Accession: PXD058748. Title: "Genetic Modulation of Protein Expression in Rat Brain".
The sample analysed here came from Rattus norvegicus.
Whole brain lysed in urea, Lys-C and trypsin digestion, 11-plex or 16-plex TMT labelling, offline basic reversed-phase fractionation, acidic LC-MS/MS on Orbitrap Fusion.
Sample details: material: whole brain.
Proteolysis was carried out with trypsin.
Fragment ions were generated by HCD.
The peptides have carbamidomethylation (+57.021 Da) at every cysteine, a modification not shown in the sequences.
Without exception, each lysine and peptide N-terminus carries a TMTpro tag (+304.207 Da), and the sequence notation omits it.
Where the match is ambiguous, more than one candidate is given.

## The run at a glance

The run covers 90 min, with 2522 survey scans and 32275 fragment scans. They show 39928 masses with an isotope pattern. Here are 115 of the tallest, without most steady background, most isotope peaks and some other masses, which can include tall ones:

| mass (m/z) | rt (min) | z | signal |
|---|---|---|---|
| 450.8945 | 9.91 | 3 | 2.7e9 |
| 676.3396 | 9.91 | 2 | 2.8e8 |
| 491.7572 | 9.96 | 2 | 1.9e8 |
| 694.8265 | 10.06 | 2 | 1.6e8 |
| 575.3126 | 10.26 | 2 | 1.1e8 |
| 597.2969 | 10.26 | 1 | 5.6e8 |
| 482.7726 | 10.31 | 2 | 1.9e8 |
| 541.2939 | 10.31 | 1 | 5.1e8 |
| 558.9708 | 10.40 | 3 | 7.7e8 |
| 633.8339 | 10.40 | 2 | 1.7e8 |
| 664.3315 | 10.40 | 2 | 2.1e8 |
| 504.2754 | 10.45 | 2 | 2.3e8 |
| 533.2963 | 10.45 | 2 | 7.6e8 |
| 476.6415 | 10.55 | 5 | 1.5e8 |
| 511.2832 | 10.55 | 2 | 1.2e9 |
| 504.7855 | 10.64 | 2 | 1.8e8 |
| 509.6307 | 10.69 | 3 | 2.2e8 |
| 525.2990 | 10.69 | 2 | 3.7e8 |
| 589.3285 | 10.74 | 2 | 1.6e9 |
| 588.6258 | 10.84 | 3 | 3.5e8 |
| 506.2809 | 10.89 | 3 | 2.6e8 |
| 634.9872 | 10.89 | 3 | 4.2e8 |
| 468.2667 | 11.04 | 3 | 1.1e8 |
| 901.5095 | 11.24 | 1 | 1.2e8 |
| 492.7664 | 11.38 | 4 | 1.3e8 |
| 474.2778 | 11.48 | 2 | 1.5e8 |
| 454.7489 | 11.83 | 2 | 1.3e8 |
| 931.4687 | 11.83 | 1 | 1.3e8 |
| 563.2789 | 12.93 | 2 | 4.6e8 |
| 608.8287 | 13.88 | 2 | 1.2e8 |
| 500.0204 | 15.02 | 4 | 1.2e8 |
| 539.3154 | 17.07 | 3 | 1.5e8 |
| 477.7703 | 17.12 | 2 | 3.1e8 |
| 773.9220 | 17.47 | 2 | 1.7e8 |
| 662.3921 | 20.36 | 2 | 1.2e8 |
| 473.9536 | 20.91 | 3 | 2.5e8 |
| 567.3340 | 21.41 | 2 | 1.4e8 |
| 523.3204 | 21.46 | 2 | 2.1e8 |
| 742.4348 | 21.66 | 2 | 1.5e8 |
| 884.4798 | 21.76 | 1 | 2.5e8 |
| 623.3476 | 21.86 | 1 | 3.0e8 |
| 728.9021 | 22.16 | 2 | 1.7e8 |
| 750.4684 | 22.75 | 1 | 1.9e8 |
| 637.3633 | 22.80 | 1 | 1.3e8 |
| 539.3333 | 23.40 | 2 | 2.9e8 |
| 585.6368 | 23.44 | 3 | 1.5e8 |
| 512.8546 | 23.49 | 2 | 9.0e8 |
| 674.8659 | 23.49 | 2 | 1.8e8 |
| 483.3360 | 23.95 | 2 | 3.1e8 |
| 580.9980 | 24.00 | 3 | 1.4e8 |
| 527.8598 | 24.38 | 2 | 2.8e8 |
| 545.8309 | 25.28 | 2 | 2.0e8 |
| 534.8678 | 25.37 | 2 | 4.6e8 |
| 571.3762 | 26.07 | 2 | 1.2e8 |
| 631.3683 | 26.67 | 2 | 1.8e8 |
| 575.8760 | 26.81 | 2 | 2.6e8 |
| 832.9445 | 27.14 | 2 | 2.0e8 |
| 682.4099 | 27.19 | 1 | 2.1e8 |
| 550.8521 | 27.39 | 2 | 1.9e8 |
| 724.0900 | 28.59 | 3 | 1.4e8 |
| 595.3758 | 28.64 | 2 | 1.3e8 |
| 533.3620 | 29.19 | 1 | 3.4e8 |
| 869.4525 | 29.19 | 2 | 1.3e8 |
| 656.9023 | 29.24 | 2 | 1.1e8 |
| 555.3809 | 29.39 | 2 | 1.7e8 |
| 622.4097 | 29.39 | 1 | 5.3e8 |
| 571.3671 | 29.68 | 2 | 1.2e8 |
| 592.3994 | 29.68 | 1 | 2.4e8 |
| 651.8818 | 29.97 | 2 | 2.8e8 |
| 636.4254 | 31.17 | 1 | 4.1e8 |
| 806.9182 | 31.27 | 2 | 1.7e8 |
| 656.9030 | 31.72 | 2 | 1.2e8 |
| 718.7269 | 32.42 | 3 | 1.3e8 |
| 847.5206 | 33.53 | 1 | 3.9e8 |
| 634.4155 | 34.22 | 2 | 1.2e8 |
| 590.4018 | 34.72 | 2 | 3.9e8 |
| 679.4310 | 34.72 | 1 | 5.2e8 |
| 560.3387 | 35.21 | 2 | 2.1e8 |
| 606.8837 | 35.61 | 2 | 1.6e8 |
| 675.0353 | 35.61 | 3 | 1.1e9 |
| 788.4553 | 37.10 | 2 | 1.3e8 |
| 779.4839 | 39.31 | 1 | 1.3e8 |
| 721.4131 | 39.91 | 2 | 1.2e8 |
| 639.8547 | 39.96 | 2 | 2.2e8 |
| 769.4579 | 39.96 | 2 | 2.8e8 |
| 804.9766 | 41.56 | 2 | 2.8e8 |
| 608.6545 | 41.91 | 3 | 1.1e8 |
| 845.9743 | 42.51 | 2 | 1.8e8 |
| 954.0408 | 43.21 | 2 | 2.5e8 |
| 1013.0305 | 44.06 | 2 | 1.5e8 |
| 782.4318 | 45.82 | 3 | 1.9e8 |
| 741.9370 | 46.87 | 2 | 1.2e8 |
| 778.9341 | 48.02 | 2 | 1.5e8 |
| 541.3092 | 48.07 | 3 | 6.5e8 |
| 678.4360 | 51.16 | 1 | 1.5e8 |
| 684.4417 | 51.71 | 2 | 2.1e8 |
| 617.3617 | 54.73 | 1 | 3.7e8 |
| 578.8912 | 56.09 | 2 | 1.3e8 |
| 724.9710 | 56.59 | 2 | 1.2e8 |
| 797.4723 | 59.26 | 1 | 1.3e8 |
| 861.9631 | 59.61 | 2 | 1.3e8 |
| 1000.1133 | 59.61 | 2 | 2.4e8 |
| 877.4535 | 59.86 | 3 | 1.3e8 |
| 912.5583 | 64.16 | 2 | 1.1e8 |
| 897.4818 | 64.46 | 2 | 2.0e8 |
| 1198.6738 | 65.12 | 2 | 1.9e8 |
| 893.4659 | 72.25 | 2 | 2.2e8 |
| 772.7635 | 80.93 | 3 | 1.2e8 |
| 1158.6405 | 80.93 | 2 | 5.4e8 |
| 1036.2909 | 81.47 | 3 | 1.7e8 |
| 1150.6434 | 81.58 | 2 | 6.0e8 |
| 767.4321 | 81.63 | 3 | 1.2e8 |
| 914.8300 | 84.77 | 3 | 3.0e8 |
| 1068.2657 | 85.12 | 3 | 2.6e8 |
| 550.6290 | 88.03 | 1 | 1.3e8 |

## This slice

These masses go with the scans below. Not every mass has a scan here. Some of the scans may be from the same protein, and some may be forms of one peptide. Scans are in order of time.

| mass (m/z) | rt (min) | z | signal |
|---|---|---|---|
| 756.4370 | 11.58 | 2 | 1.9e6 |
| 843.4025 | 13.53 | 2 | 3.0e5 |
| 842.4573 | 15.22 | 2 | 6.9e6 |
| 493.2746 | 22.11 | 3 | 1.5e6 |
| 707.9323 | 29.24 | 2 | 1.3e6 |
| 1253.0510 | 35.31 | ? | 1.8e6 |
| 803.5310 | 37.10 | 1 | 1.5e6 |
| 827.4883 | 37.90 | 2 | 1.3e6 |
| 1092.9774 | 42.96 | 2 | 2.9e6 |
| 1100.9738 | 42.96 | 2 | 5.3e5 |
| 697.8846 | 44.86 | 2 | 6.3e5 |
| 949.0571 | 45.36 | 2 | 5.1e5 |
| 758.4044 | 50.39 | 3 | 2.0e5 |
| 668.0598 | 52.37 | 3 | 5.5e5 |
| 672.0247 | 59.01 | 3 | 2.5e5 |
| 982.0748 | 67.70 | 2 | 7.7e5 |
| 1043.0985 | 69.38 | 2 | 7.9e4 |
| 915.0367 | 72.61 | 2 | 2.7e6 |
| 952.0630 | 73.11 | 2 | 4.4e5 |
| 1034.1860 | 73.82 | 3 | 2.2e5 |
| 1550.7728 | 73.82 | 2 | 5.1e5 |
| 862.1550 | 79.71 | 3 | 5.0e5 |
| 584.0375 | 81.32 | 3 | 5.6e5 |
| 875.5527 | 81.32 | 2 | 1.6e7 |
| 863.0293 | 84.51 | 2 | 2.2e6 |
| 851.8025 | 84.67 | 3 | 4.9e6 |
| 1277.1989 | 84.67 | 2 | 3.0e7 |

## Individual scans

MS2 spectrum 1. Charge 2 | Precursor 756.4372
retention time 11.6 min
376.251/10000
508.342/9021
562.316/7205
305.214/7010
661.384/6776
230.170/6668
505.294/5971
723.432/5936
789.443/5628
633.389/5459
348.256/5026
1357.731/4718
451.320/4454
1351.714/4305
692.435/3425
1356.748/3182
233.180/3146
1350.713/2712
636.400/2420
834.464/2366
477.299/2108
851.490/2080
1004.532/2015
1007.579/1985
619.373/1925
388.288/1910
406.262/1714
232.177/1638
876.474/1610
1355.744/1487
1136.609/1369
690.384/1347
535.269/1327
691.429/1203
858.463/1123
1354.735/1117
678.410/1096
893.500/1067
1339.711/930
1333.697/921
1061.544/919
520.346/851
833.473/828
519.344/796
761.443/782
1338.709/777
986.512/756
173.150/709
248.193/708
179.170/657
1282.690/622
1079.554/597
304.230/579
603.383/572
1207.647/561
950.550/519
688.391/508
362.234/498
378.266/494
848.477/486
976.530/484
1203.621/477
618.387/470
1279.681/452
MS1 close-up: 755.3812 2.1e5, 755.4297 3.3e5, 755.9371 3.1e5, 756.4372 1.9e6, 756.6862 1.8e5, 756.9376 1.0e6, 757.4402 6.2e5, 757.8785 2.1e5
Explained peaks: y1 451.320 | y2 508.342 | y3 636.400 | y4 723.432 | y5 851.490 | y6 950.550 | y7 1007.579 | b1 376.251 | b2 505.294 | b3 562.316 | b4 661.384 | b5 789.443 | b6 876.474 | b7 1004.532 | y3-H2O 618.387 | y3-NH3 619.373 | y5-H2O 833.473 | y5-NH3 834.464 | b6-H2O 858.463 | a1 348.256 | a2 477.299 | a4 633.389 | a5 761.443 | a6 848.477 | intact tag 305.214
Best match: AEGVQSQGK
How sure: 99%
From: Ribosome-binding protein 1 (Rrbp1, F1M853)

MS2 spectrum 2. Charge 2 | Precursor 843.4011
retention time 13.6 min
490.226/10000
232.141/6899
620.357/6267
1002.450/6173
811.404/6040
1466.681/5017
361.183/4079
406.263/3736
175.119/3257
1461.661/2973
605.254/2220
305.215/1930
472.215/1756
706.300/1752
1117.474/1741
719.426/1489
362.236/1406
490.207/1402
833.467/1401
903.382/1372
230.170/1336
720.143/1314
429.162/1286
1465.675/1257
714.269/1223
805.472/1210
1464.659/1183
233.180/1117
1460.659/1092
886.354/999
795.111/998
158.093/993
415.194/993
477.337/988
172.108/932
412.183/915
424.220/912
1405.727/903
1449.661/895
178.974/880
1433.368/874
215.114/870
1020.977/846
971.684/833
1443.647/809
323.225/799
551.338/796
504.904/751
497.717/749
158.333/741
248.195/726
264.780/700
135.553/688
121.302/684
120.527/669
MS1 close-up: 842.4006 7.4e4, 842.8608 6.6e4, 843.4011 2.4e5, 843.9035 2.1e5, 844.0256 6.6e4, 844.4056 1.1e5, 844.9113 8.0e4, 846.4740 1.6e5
Explained peaks: y1 175.119 | y2 232.141 | y3 361.183 | y4 490.226 | y5 605.254 | y6 706.300 | b1 406.263 | b3 620.357 | b4 719.426 | b5 833.467 | y1-NH3 158.093 | y2-NH3 215.114 | y4-H2O 472.215 | y8-CH4SO 903.382 | y9-CH4SO 1002.450 | y10-CH4SO 1117.474 | a2 477.337 | a5 805.472 | precursor-CH4SO 2+ 811.404 | intact tag 305.215
Best match: TVDVNM[+15.9949]TDEEGR
How sure: 99%
From: Acyl-CoA-binding domain-containing protein 6 (Acbd6, Q5RJK8)

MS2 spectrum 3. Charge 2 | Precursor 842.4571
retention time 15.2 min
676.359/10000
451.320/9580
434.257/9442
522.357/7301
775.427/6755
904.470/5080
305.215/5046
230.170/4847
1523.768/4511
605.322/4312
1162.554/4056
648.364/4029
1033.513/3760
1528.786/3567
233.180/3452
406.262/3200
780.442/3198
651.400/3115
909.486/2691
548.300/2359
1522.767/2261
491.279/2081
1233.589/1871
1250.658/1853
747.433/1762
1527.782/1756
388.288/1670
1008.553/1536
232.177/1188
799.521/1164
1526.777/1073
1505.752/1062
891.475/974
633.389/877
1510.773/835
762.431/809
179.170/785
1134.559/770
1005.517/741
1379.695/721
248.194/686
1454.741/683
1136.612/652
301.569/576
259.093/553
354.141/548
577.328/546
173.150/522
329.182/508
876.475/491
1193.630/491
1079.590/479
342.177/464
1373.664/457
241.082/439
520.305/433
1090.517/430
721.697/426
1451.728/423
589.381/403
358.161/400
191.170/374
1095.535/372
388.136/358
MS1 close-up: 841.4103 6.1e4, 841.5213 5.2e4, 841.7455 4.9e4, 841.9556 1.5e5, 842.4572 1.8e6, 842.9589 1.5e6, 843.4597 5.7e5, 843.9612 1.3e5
Explained peaks: y1 451.320 | y2 522.357 | y3 651.400 | y4 780.442 | y5 909.486 | y6 1008.553 | y7 1079.590 | y8 1136.612 | y9 1193.630 | y10 1250.658 | b1 434.257 | b2 491.279 | b3 548.300 | b4 605.322 | b5 676.359 | b6 775.427 | b7 904.470 | b8 1033.513 | b9 1162.554 | b10 1233.589 | y3-H2O 633.389 | y4-H2O 762.431 | y5-H2O 891.475 | a1 406.262 | a3 520.305 | a4 577.328 | a5 648.364 | a6 747.433 | a7 876.475 | a8 1005.517 | a9 1134.559 | internal-EE-H2O 241.082 | internal-EE 259.093 | internal-VEE 358.161 | internal-EEE 388.136 | intact tag 305.215
Best match: EGGGAVEEEAK
How sure: 99%
From: SWI/SNF related, matrix associated, actin dependent regulator of chromatin, subfamily c, member 2 (Smarcc2, D4A510)

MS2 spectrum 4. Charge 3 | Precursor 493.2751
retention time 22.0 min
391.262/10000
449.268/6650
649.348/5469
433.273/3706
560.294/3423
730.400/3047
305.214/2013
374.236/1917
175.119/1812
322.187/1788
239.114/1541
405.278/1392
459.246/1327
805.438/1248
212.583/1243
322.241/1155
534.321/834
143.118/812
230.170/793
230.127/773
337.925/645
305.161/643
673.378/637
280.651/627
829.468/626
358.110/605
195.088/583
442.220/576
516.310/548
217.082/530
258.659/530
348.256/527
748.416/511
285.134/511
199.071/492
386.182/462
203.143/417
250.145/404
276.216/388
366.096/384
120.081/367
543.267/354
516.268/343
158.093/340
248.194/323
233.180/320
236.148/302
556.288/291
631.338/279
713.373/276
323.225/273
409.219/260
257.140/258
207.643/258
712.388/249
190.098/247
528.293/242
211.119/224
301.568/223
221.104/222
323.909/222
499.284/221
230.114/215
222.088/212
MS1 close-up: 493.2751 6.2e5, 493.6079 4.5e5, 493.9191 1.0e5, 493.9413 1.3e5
Explained peaks: y1 175.119 | y2 322.187 | y3 459.246 | y3 2+ 230.127 | y4 560.294 | y4 2+ 280.651 | y5 673.378 | y6 730.400 | y7 829.468 | b1 433.273 | b2 534.321 | b3 649.348 | b4 748.416 | b5 805.438 | y1-NH3 158.093 | y2-NH3 305.161 | y3-NH3 442.220 | y4-NH3 543.267 | y6-H2O 712.388 | y6-NH3 713.373 | b2-H2O 516.310 | b3-H2O 631.338 | a1 405.278 | internal-TD-H2O 199.071 | internal-TH-CO 211.119 | internal-TD 217.082 | internal-TH-H2O 221.104 | internal-TH 239.114 | internal-HF-CO 257.140 | internal-HF 285.134 | internal-THF 386.182 | internal-GITH 409.219 | F immonium 120.081 | intact tag 305.214
Best match: QTDVGITHFR
How sure: 99%
From: Pre-mRNA-processing-splicing factor 8 (Prpf8, G3V6H2)

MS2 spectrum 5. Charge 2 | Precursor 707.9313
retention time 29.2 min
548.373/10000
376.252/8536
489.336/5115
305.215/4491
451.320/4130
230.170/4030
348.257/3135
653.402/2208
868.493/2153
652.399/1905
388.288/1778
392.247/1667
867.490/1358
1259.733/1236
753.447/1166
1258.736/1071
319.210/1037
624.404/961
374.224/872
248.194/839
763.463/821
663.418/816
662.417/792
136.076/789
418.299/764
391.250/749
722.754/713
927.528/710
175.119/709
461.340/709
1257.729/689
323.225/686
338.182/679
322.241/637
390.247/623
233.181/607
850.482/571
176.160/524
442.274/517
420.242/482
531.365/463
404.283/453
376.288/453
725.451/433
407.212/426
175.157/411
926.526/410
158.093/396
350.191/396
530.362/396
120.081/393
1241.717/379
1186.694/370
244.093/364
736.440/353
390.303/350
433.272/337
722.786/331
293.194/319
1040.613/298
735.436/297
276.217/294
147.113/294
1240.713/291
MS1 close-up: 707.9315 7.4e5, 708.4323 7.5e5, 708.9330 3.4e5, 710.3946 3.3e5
Explained peaks: y1 451.320 | y2 548.373 | y3 662.417 | y4 763.463 | y5 926.526 | b1 376.252 | b2 489.336 | b3 652.399 | b4 753.447 | b5 867.490 | y2-H2O 530.362 | b4-H2O 735.436 | a1 348.257 | a2 461.340 | a3 624.404 | a4 725.451 | Y immonium 136.076 | intact tag 305.215
Best match: ALYTNPK
How sure: 99%
From: Serine carboxypeptidase 1 (Scpep1, A0A8I5ZSM7)

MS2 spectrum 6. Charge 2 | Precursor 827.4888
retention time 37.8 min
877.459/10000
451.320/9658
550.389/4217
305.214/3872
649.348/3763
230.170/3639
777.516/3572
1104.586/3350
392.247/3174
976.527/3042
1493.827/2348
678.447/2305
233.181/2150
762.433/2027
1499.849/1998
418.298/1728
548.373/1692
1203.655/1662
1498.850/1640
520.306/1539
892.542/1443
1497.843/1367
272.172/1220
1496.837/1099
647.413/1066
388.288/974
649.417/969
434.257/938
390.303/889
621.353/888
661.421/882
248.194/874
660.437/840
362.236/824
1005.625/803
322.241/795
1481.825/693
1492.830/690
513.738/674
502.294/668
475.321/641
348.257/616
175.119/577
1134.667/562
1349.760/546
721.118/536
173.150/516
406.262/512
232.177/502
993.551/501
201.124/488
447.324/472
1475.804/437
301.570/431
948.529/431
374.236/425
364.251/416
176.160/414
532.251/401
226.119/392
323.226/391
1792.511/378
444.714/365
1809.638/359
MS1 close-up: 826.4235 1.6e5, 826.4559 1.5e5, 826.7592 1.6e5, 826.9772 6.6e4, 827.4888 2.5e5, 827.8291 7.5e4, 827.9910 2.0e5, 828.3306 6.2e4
Explained peaks: y1 451.320 | y2 550.389 | y3 678.447 | y4 777.516 | y5 892.542 | y6 1005.625 | y7 1134.667 | b1 392.247 | b2 520.306 | b3 649.348 | b4 762.433 | b5 877.459 | b6 976.527 | b7 1104.586 | b8 1203.655 | y3-H2O 660.437 | y3-NH3 661.421 | b2-H2O 502.294 | a1 364.251 | a3 621.353 | a6 948.529 | intact tag 305.214
Best match: SQELDVQVK
How sure: 99%
From: Extended synaptotagmin-1 (Esyt1, Q9Z1X1)

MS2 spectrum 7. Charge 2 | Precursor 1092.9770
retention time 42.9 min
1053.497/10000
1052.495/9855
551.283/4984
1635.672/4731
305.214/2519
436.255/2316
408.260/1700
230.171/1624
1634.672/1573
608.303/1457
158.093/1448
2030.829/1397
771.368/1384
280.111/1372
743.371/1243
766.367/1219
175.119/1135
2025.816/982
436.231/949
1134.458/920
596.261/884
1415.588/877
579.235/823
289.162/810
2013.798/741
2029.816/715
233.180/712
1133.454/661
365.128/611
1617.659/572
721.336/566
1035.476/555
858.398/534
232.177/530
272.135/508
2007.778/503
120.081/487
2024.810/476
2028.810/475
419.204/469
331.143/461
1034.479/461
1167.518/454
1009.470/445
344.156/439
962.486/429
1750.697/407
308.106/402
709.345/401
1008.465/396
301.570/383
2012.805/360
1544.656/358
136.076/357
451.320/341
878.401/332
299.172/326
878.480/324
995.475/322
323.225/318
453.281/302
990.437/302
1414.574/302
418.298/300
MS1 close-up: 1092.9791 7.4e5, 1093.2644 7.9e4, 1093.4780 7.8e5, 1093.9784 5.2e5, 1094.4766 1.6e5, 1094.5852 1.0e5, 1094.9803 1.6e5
Explained peaks: y1 175.119 | y3 289.162 | y4 436.231 | y5 596.261 | y6 709.345 | y7 766.367 | y9 995.475 | y10 1052.495 | y11 1167.518 | y13 1414.574 | y15 1634.672 | b1 436.255 | b2 551.283 | b3 608.303 | b4 771.368 | b5 858.398 | b7 1133.454 | y1-NH3 158.093 | y3-NH3 272.135 | y4-NH3 419.204 | y5-NH3 579.235 | y10-H2O 1034.479 | y10-NH3 1035.476 | a1 408.260 | a4 743.371 | internal-CF-CO 280.111 | internal-QGI 299.172 | internal-CF 308.106 | internal-GIC 331.143 | internal-GTQG 344.156 | internal-CFG 365.128 | F immonium 120.081 | Y immonium 136.076 | intact tag 305.214 | y10 iso1 1053.497 | b7 iso1 1134.458
Best match: MDGYSCDGTQGICFGGR
How sure: 99%
From: ADAM metallopeptidase domain 22 (Adam22, A0A8I5Y6E8)

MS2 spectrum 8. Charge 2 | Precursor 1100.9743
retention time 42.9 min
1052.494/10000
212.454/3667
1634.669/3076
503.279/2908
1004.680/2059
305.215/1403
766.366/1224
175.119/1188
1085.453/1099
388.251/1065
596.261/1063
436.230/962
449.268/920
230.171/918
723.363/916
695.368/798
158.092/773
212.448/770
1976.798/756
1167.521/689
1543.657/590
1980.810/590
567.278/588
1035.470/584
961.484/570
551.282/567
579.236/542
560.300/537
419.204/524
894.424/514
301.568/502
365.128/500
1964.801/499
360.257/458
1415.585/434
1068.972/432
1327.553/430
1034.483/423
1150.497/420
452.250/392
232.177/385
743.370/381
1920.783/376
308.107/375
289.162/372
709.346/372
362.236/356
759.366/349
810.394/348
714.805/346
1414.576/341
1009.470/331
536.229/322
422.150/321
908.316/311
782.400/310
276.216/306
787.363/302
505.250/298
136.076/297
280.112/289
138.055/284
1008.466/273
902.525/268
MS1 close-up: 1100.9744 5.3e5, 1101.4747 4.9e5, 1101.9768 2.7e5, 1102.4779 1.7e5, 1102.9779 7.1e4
Against scan 7, this peptide measures about 15.99 Da heavier. The peaks in common include scan 7's y4, y5, y6, y7, y10, y11, y13 and y15. Moved by the same mass: that scan's b1 to 452.250, b2 to 567.278, b4 to 787.363.
Explained peaks: y1 175.119 | y3 289.162 | y4 436.230 | y5 596.261 | y6 709.346 | y7 766.366 | y8 894.424 | y10 1052.494 | y11 1167.521 | y12 1327.553 | y13 1414.576 | y15 1634.669 | b1 452.250 | b2 567.278 | b4 787.363 | y1-NH3 158.092 | y4-NH3 419.204 | y5-NH3 579.236 | y10-H2O 1034.483 | y10-NH3 1035.470 | y11-NH3 1150.497 | b2-CH4SO 503.279 | b3-CH4SO 560.300 | b4-CH4SO 723.363 | b5-CH4SO 810.394 | b7-CH4SO 1085.453 | a4 759.366 | precursor-CH4SO 2+ 1068.972 | internal-CF-CO 280.112 | internal-CF 308.107 | internal-CFG 365.128 | internal-CFGG 422.150 | Y immonium 136.076 | intact tag 305.215 | y13 iso1 1415.585
Best match: M[+15.9949]DGYSCDGTQGICFGGR
How sure: 99%
From: ADAM metallopeptidase domain 22 (Adam22, A0A8I5Y6E8)

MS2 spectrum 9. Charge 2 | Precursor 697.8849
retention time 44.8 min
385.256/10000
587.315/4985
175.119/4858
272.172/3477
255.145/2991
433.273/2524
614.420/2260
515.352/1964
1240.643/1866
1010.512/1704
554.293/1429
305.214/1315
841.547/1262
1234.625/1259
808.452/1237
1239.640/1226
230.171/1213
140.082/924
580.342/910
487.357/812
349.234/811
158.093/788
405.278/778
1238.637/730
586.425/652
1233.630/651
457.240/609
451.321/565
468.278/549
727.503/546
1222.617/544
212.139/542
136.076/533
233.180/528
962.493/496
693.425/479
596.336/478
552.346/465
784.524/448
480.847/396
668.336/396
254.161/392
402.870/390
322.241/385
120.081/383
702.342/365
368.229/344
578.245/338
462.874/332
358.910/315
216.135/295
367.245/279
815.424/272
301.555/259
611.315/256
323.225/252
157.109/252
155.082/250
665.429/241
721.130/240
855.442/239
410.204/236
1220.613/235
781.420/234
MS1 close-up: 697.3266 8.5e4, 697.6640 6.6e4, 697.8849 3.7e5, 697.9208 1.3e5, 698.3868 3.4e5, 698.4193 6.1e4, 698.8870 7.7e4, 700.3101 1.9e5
Explained peaks: y1 175.119 | y2 272.172 | y3 385.256 | y5 587.315 | y6 702.342 | y7 815.424 | y8 962.493 | b1 433.273 | b2 580.342 | b3 693.425 | b4 808.452 | b6 1010.512 | y1-H2O 157.109 | y1-NH3 158.093 | y2-H2O 254.161 | y2-NH3 255.145 | y3-H2O 367.245 | y3-NH3 368.229 | a1 405.278 | a2 552.346 | a3 665.429 | F immonium 120.081 | intact tag 305.214
Best match: QFLDSDIPR
How sure: 99%
From: Kinesin-like protein KIF1A (Kif1a, F1M4A4)

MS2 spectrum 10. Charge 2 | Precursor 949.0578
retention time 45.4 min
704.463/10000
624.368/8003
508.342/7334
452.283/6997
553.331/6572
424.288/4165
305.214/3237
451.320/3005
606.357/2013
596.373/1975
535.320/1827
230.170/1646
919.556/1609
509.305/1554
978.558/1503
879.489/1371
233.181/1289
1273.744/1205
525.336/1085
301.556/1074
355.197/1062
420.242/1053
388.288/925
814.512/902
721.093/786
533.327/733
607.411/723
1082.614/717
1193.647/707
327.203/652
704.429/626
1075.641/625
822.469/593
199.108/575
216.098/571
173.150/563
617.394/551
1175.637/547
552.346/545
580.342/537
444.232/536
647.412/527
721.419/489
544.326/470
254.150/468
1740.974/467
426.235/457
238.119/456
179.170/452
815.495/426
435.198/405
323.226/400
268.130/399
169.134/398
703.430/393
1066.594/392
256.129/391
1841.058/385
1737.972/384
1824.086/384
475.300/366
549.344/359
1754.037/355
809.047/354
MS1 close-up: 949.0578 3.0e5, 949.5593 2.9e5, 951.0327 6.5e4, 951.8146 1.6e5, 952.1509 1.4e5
Explained peaks: y1 451.320 | y2 508.342 | y3 607.411 | y4 704.463 | y6 919.556 | y8 1075.641 | y10 1273.744 | b1 452.283 | b2 553.331 | b3 624.368 | b4 721.419 | b5 822.469 | b6 879.489 | b7 978.558 | b9 1193.647 | y5-NH3 815.495 | y9-NH3 2+ 580.342 | b2-H2O 535.320 | b3-H2O 606.357 | b9-H2O 1175.637 | a1 424.288 | a2 525.336 | a3 596.373 | internal-PT 199.108 | internal-SQ 216.098 | internal-PTG-H2O 238.119 | internal-PVG 254.150 | internal-PTG 256.129 | internal-PTGV 355.197 | intact tag 305.214
Best match: FTAPTGVSQPVGK
How sure: 99%
From: Transmembrane protein 237 (Tmem237, A0ABK0L348)

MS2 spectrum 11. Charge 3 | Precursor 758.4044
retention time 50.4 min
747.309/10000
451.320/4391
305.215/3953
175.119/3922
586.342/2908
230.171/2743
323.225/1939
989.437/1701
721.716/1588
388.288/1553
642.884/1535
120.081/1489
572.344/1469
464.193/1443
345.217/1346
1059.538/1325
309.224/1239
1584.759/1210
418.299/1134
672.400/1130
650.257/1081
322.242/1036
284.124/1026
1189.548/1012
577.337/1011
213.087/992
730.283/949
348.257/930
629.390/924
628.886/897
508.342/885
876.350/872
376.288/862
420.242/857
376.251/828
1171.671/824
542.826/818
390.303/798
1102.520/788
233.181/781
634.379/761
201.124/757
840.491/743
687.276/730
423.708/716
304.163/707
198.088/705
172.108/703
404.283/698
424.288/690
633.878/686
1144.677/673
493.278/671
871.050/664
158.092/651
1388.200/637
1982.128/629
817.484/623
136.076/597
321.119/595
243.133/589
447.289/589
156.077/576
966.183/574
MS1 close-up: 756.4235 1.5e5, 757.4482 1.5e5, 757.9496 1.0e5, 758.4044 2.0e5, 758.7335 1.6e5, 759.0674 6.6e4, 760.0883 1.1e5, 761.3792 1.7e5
Explained peaks: y1 175.119 | y2 304.163 | y3 464.193 | y5 650.257 | y6 747.309 | y7 876.350 | y8 989.437 | y9 1102.520 | y10 1189.548 | y14 1584.759 | b1 418.299 | b3 2+ 345.217 | b7 2+ 542.826 | b8 1171.671 | b8 2+ 586.342 | b9 2+ 642.884 | y1-NH3 158.092 | y6-NH3 730.283 | b3-NH3 672.400 | b5-NH3 840.491 | b8-H2O 2+ 577.337 | b9-H2O 2+ 633.878 | a1 390.303 | internal-SL 201.124 | internal-DP 213.087 | internal-LE 243.133 | internal-DPA 284.124 | intact tag 305.215 | b9-H2O 2+ iso1 634.379
Best match: LRDPAVQSLLEPGECER
How sure: 99%
From: Ankyrin repeat domain containing 50 (Ankrd50, F1LWB9)

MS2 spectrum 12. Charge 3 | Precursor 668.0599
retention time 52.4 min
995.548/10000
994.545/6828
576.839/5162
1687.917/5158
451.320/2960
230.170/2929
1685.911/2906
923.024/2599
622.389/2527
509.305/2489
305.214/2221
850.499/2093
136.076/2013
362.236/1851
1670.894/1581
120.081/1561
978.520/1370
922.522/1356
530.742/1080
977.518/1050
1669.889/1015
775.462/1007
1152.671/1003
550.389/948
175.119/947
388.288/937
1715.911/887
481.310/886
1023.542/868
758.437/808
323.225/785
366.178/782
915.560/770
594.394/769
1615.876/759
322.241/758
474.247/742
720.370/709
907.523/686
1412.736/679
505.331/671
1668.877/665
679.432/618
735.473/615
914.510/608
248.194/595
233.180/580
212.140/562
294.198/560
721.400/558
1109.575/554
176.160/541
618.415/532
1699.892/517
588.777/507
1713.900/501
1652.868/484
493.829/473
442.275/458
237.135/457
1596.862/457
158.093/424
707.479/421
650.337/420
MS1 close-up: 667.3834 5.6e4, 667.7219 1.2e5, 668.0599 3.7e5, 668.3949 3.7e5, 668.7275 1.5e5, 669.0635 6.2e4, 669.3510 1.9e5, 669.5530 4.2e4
Explained peaks: y1 451.320 | y2 550.389 | y3 679.432 | y7 1152.671 | y7 2+ 576.839 | b1 362.236 | b2 509.305 | b3 622.389 | b4 735.473 | b5 850.499 | b6 907.523 | y5-NH3 915.560 | a2 481.310 | a3 594.394 | a4 707.479 | internal-GYPR 474.247 | F immonium 120.081 | Y immonium 136.076 | intact tag 305.214
Best match: GFLIDGYPREVK
How sure: 99%
From: Adenylate kinase 5 (Ak5, A0A8I6GL77)

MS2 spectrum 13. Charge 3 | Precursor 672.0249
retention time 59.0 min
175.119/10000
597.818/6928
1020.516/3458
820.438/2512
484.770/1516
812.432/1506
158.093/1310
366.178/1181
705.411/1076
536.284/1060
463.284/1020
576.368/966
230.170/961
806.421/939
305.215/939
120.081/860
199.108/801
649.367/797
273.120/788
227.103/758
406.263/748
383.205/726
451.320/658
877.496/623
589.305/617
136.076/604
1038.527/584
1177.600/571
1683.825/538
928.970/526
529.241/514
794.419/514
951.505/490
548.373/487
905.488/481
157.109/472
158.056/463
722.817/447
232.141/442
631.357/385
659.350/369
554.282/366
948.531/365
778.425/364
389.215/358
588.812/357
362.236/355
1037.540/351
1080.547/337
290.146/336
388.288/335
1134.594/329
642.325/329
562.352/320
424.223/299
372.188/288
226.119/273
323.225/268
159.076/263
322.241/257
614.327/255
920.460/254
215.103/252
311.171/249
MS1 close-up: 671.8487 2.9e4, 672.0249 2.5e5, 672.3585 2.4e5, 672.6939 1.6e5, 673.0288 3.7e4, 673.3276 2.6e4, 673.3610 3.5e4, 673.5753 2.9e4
Explained peaks: y1 175.119 | y2 290.146 | y3 389.215 | y4 536.284 | y5 649.367 | y6 812.432 | y7 2+ 484.770 | y9 2+ 597.818 | b1 406.263 | b2 463.284 | b3 576.368 | b4 705.411 | b5 820.438 | y1-H2O 157.109 | y1-NH3 158.093 | y2-NH3 273.120 | y3-NH3 372.188 | y5-H2O 631.357 | y6-H2O 794.419 | y7-NH3 951.505 | y8-NH3 1080.547 | y9-NH3 1177.600 | y9-H2O 2+ 588.812 | y9-NH3 2+ 589.305 | a3 548.373 | internal-PE-CO 199.108 | internal-VD 215.103 | internal-PE 227.103 | internal-PER 383.205 | internal-YLF 424.223 | internal-PERYL 659.350 | internal-PERYLF 806.421 | F immonium 120.081 | Y immonium 136.076 | intact tag 305.215
Best match: TGLEDPERYLFVDR
How sure: 99%
From: Myosin-10 (Myh10, Q9JLT0)

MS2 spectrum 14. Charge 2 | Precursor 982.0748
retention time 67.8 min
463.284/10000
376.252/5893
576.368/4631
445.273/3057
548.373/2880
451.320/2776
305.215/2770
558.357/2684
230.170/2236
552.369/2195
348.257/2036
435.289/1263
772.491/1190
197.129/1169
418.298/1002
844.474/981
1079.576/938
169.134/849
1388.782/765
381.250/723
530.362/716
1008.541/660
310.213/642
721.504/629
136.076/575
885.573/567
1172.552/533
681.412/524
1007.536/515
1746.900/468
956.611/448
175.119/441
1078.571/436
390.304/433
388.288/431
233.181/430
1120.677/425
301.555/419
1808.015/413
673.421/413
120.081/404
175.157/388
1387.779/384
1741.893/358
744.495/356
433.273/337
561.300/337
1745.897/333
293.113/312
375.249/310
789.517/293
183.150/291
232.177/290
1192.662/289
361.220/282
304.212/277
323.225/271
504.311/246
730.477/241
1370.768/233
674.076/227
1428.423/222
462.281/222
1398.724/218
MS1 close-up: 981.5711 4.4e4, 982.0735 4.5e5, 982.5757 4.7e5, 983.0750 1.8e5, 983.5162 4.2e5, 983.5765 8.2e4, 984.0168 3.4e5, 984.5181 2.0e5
Explained peaks: y1 451.320 | y2 552.369 | y3 681.412 | y4 844.474 | y5 1007.536 | y6 1078.571 | y9 1387.779 | b1 376.252 | b2 463.284 | b3 576.368 | b4 673.421 | b5 772.491 | b6 885.573 | b7 956.611 | b2-H2O 445.273 | b3-H2O 558.357 | a1 348.257 | a2 435.289 | a3 548.373 | a5 744.495 | internal-PV-CO 169.134 | internal-PV 197.129 | internal-YE 293.113 | internal-IPV 310.213 | internal-PVIA 381.250 | Y immonium 136.076 | intact tag 305.215
Best match: ASIPVIAYYETK
How sure: 99%
From: Adenylate kinase 5 (Ak5, A0A8I6GL77)

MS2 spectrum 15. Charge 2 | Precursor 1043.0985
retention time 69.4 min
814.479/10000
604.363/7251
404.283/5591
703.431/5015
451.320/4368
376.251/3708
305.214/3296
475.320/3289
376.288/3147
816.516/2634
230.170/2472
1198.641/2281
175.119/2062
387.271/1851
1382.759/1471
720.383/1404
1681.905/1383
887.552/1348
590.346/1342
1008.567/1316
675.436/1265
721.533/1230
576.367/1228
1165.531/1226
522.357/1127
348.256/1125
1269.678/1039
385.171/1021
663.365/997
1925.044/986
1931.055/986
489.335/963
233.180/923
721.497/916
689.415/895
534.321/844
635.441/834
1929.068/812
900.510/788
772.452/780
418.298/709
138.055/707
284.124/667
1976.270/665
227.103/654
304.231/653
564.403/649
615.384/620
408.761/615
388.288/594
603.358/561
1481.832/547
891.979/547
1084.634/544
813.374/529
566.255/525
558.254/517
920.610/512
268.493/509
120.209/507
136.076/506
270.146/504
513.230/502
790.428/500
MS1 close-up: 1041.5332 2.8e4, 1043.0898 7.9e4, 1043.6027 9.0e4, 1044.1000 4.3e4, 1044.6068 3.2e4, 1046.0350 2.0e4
Explained peaks: y1 175.119 | y3 387.271 | y5 615.384 | y8 814.479 | y12 1198.641 | y13 1269.678 | y14 1382.759 | y15 1481.832 | y17 1681.905 | b1 404.283 | b2 475.320 | b3 604.363 | b4 703.431 | b5 816.516 | b6 887.552 | a1 376.288 | a3 576.367 | a4 675.436 | internal-APT 270.146 | internal-PTAD 385.171 | internal-PTADGA 513.230 | intact tag 305.214
Best match: VAEVIAPTADGAAVELVR
How sure: 99%
From: RIMS binding protein 2 (Rimbp2, D4A2L1)

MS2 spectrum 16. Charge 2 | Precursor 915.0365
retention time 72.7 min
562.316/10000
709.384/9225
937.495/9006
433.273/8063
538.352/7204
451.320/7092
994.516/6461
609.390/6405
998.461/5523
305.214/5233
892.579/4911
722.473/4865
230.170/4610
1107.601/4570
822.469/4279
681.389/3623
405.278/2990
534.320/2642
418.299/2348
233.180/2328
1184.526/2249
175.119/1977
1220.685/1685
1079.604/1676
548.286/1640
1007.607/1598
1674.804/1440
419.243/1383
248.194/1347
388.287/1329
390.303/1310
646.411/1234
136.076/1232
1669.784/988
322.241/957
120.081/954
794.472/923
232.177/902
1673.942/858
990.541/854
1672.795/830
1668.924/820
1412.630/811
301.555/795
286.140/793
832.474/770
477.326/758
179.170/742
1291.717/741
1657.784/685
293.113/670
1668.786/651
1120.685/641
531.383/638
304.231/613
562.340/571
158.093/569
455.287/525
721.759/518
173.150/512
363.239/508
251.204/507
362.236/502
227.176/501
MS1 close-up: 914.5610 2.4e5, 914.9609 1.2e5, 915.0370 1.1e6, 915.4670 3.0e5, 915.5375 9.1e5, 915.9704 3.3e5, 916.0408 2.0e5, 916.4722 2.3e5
Explained peaks: y1 451.320 | y2 538.352 | y3 609.390 | y4 722.473 | y6 892.579 | y7 1007.607 | y8 1120.685 | b1 433.273 | b2 562.316 | b3 709.384 | b4 822.469 | b5 937.495 | b6 994.516 | b7 1107.601 | b8 1220.685 | b9 1291.717 | a1 405.278 | a2 534.320 | a3 681.389 | a4 794.472 | a7 1079.604 | internal-IL 227.176 | internal-IDG 286.140 | F immonium 120.081 | intact tag 305.214
Best match: QEFIDGILASK
How sure: 99%
From: Microtubule-actin cross-linking factor 1 (Macf1, D3ZHV2)

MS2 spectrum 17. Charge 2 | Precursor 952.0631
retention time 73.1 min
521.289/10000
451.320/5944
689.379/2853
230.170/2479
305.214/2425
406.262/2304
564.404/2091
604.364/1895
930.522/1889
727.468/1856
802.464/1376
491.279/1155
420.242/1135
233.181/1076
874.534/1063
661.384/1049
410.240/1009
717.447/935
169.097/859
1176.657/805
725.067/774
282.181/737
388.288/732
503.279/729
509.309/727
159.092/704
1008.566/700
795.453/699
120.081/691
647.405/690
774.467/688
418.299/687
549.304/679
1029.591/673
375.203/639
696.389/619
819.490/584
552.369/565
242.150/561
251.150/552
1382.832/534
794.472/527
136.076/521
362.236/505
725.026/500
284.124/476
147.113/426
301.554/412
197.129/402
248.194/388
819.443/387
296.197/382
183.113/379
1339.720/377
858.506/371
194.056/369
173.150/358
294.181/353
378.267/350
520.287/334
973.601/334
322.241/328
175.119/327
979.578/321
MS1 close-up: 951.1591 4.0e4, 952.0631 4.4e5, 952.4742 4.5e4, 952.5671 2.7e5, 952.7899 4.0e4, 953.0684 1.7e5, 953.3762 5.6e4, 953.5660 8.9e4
Explained peaks: y1 451.320 | y2 564.404 | y3 727.468 | y4 874.534 | y5 973.601 | y9 1382.832 | b1 406.262 | b2 521.289 | b4 689.379 | b5 802.464 | b6 930.522 | b7 1029.591 | b8 1176.657 | b9 1339.720 | b2-H2O 503.279 | a1 378.267 | a4 661.384 | a5 774.467 | internal-PA 169.097 | internal-LQ 242.150 | internal-PAL 282.181 | internal-DPA 284.124 | internal-QVF 375.203 | internal-PALQ 410.240 | internal-PALQV 509.309 | F immonium 120.081 | Y immonium 136.076 | intact tag 305.214
Best match: TDPALQVFYIK
How sure: 99%
From: Plexin C1 (Plxnc1, A0A8I5ZKT8)

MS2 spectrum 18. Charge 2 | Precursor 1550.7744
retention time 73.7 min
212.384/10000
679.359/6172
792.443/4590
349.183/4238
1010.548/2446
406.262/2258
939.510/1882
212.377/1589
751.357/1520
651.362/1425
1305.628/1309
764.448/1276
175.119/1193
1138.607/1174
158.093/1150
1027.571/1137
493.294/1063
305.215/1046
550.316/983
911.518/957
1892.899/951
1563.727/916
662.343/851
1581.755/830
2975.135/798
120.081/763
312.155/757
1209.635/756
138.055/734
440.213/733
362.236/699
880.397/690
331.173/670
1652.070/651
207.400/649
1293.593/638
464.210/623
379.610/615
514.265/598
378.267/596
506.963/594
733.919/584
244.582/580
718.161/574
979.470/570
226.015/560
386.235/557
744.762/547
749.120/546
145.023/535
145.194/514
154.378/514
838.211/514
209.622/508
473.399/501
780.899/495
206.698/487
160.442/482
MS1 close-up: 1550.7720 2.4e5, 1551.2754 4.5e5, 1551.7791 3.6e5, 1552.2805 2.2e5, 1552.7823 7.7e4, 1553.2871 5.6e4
Explained peaks: y1 175.119 | y3 349.183 | y4 464.210 | y7 751.357 | y8 880.397 | y9 979.470 | y13 1305.628 | b1 406.262 | b2 493.294 | b3 550.316 | b4 679.359 | b5 792.443 | b6 939.510 | b7 1010.548 | b8 1138.607 | b9 1209.635 | y1-NH3 158.093 | y3-H2O 331.173 | y15-NH3 1563.727 | a1 378.267 | a4 651.362 | a5 764.448 | a6 911.518 | internal-PVD 312.155 | internal-PVDQ 440.213 | F immonium 120.081 | intact tag 305.215
Best match: TSGELFAQAPVDQFPGTAVESVTDSSR
How sure: 99%
From: Adaptin ear-binding coat-associated protein 2 (Necap2, Q6P756)

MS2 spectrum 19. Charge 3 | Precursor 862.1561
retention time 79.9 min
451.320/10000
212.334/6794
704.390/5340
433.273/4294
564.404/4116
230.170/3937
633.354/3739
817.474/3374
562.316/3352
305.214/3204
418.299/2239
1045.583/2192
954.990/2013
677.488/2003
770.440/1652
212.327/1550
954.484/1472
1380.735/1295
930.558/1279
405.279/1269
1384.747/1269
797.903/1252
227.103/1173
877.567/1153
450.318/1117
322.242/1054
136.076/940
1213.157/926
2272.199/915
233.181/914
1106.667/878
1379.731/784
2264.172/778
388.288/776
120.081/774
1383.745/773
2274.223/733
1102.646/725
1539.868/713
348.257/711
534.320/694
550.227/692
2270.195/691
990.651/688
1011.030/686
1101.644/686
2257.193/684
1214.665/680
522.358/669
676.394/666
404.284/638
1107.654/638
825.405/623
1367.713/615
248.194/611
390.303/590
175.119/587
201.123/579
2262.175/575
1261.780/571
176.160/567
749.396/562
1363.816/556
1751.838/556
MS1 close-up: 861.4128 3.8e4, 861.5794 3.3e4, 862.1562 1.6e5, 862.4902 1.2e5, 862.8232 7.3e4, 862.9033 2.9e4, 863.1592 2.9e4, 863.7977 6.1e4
Explained peaks: y1 451.320 | y2 564.404 | y3 677.488 | y5 877.567 | y6 990.651 | y8 1261.780 | y10 1539.868 | y10 2+ 770.440 | b1 433.273 | b2 562.316 | b3 633.354 | b4 704.390 | b5 817.474 | b6 930.558 | b7 1045.583 | b11 2+ 797.903 | b14 2+ 954.484 | b15 2+ 1011.030 | a1 405.279 | a2 534.320 | a4 676.394 | internal-DYDR 550.227 | Y immonium 136.076 | intact tag 305.214 | b14 2+ iso1 954.990
Best match: QEAAILDYDRDIAEIIK
How sure: 99%
From: Laminin subunit gamma-1 (Lamc1, F1MAA7)

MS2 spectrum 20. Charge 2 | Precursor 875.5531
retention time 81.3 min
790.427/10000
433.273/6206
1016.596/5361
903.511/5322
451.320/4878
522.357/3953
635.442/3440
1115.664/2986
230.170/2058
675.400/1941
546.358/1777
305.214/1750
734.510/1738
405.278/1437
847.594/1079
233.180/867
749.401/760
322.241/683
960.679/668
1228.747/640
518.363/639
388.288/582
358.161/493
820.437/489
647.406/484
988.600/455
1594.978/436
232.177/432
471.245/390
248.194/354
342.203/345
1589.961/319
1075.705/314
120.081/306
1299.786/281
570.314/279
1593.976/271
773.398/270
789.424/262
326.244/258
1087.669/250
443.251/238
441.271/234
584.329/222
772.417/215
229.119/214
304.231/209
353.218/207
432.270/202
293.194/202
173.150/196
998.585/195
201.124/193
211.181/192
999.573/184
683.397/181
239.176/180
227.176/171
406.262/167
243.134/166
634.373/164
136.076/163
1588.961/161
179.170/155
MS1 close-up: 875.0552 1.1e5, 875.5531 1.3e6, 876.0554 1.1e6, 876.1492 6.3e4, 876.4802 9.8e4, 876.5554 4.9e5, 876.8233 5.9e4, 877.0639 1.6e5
Explained peaks: y1 451.320 | y2 522.357 | y3 635.442 | y4 734.510 | y5 847.594 | y6 960.679 | y7 1075.705 | b1 433.273 | b2 546.358 | b3 675.400 | b4 790.427 | b5 903.511 | b6 1016.596 | b7 1115.664 | b8 1228.747 | b9 1299.786 | b4-H2O 772.417 | b4-NH3 773.398 | b6-H2O 998.585 | b6-NH3 999.573 | a1 405.278 | a2 518.363 | a3 647.406 | a6 988.600 | a7 1087.669 | internal-DI-CO 201.124 | internal-IL 227.176 | internal-DI 229.119 | internal-LE 243.134 | internal-ILV 326.244 | internal-DIL 342.203 | internal-LED 358.161 | internal-DILV 441.271 | internal-LEDI 471.245 | intact tag 305.214
Best match: QLEDILVLAK
How sure: 99%
From: Microtubule-actin cross-linking factor 1 (Macf1, D3ZHV2)

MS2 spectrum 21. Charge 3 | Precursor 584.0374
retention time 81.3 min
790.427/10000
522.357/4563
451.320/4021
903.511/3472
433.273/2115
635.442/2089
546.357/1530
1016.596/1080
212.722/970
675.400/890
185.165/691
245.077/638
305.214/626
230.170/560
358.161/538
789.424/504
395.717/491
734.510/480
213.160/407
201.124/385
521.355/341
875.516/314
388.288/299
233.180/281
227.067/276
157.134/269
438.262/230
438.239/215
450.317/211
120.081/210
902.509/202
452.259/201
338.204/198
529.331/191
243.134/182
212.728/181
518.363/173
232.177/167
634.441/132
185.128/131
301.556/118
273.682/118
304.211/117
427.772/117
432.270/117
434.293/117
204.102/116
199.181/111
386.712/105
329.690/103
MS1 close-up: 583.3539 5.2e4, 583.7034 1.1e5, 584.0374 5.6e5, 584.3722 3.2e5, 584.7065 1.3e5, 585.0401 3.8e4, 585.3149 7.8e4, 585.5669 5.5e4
Same neutral mass as scan 20, at another charge and at about the same time. Recurring here: scan 20's b3, b4, b5, b6, y1, y2, y3 and y4.
Explained peaks: y1 451.320 | y2 522.357 | y3 635.442 | y4 734.510 | b1 433.273 | b2 546.357 | b3 675.400 | b4 790.427 | b5 903.511 | b6 1016.596 | y1-NH3 434.293 | b2-NH3 529.331 | a2 518.363 | a5 875.516 | internal-LA-CO 157.134 | internal-LA 185.128 | internal-LV-CO 185.165 | internal-LV 213.160 | internal-ED-H2O 227.067 | internal-LE 243.134 | internal-ED 245.077 | internal-LED 358.161 | intact tag 305.214
Best match: QLEDILVLAK
How sure: 99%
From: Microtubule-actin cross-linking factor 1 (Macf1, D3ZHV2)

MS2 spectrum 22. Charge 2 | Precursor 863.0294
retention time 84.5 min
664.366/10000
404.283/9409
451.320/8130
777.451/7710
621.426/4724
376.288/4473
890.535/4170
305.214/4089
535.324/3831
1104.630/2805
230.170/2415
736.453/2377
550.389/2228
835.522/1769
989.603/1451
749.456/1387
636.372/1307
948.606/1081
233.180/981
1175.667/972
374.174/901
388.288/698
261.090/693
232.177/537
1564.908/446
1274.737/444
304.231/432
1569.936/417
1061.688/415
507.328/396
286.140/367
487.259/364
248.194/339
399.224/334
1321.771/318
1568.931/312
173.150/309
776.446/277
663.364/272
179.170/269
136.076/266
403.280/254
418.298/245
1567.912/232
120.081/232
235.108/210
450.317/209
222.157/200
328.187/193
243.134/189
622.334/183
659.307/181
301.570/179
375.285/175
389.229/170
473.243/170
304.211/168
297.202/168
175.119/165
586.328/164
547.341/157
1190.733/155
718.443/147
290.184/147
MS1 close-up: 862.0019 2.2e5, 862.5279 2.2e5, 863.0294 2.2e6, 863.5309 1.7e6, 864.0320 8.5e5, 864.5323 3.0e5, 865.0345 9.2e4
Explained peaks: y1 451.320 | y2 550.389 | y3 621.426 | y4 736.453 | y5 835.522 | y6 948.606 | y7 1061.688 | y8 1190.733 | y9 1321.771 | b1 404.283 | b2 535.324 | b3 664.366 | b4 777.451 | b5 890.535 | b6 989.603 | b7 1104.630 | b8 1175.667 | b9 1274.737 | y4-H2O 718.443 | a1 376.288 | a2 507.328 | a3 636.372 | a4 749.456 | internal-EI 243.134 | internal-ME 261.090 | internal-VDA 286.140 | internal-IVD 328.187 | internal-MEI 374.174 | internal-IVDA 399.224 | internal-MEII 487.259 | intact tag 305.214
Best match: VMEIIVDAVK
How sure: 99%
From: ribonucleoside-diphosphate reductase (Rrm2b, D4ADQ1)

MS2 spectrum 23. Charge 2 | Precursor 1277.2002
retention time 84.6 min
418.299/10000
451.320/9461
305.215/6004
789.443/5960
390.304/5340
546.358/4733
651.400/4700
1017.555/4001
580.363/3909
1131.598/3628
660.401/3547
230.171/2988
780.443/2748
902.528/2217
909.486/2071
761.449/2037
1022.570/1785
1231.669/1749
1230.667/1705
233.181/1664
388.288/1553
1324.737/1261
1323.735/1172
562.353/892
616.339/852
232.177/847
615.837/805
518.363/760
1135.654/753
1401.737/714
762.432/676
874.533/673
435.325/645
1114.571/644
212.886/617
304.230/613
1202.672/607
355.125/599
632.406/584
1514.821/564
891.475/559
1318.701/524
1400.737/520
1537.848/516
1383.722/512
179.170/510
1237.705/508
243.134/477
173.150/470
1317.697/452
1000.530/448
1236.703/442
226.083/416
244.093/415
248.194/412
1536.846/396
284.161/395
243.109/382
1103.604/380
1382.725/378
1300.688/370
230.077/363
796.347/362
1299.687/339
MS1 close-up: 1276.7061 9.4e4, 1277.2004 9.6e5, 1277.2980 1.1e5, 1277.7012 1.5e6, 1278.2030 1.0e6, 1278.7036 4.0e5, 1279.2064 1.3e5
Explained peaks: y1 451.320 | y2 580.363 | y3 651.400 | y4 780.443 | y5 909.486 | y6 1022.570 | y7 1135.654 | y8 1236.703 | y9 1323.735 | y11 1536.846 | b1 418.299 | b2 546.358 | b3 660.401 | b4 789.443 | b5 902.528 | b6 1017.555 | b7 1131.598 | b8 1230.667 | b9 1317.697 | y2-H2O 562.353 | y4-H2O 762.432 | y5-H2O 891.475 | b6-NH3 1000.530 | b7-NH3 1114.571 | b9-H2O 1299.687 | b10-H2O 1400.737 | a1 390.304 | a2 518.363 | a3 632.406 | a4 761.449 | a5 874.533 | a7 1103.604 | a8 1202.672 | internal-NE-H2O 226.083 | internal-DN 230.077 | internal-QN 243.109 | internal-EL 243.134 | internal-NE 244.093 | intact tag 305.215 | b8 iso1 1231.669 | y8 iso1 1237.705 | b9-H2O iso1 1300.688 | b9 iso1 1318.701 | y9 iso1 1324.737 | b10-H2O iso1 1401.737 | y11 iso1 1537.848
Best match: LQNELDNVSTLLEEAEK
How sure: 99%
From: Myosin-10 (Myh10, Q9JLT0)

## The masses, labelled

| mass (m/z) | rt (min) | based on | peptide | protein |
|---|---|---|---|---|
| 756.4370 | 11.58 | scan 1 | AEGVQSQGK | Rrbp1 |
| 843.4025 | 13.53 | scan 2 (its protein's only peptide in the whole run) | TVDVNM[+15.9949]TDEEGR | Acbd6 (rests on one peptide) |
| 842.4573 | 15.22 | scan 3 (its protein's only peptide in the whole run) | EGGGAVEEEAK | Smarcc2 (rests on one peptide) |
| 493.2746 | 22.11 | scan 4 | QTDVGITHFR | Prpf8 |
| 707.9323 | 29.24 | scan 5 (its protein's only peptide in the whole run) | ALYTNPK | Scpep1 (rests on one peptide) |
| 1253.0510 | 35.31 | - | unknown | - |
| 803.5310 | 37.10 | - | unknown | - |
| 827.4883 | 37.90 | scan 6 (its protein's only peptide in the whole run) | SQELDVQVK | Esyt1 (rests on one peptide) |
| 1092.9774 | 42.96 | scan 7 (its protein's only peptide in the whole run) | MDGYSCDGTQGICFGGR | Adam22 (rests on one peptide) |
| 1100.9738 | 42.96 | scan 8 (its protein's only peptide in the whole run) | M[+15.9949]DGYSCDGTQGICFGGR | Adam22 (rests on one peptide) |
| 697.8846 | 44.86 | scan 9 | QFLDSDIPR | Kif1a |
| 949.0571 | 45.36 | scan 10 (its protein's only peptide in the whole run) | FTAPTGVSQPVGK | Tmem237 (rests on one peptide) |
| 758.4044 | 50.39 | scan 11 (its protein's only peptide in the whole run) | LRDPAVQSLLEPGECER | Ankrd50 (rests on one peptide) |
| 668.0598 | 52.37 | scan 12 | GFLIDGYPREVK | Ak5 |
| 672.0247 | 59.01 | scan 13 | TGLEDPERYLFVDR | Myh10 |
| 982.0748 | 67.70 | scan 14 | ASIPVIAYYETK | Ak5 |
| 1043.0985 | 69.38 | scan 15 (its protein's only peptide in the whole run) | VAEVIAPTADGAAVELVR | Rimbp2 (rests on one peptide) |
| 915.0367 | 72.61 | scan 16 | QEFIDGILASK | Macf1 |
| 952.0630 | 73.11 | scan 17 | TDPALQVFYIK | Plxnc1 |
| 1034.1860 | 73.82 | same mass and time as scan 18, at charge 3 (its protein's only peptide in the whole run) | TSGELFAQAPVDQFPGTAVESVTDSSR | Necap2 (rests on one peptide) |
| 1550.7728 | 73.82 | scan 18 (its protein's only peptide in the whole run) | TSGELFAQAPVDQFPGTAVESVTDSSR | Necap2 (rests on one peptide) |
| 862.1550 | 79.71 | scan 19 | QEAAILDYDRDIAEIIK | Lamc1 |
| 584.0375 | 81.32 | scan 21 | QLEDILVLAK | Macf1 |
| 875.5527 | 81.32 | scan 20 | QLEDILVLAK | Macf1 |
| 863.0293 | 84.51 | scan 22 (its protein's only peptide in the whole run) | VMEIIVDAVK | Rrm2b (rests on one peptide) |
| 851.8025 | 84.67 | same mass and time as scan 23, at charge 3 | LQNELDNVSTLLEEAEK | Myh10 |
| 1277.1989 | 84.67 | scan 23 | LQNELDNVSTLLEEAEK | Myh10 |

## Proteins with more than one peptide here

- Scans 12 and 14: 2 peptides of Adenylate kinase 5 (Ak5, A0A8I6GL77). These scans cover residues 513-524 and 580-591 of its 618 residues.
- Scans 13 and 23: 2 peptides of Myosin-10 (Myh10, Q9JLT0). These scans cover residues 5-18 and 1285-1301 of its 1976 residues.
- Scans 16, 20 and 21: 2 peptides of Microtubule-actin cross-linking factor 1 (Macf1, D3ZHV2). These scans cover residues 3380-3389 and 5106-5116 of its 5430 residues.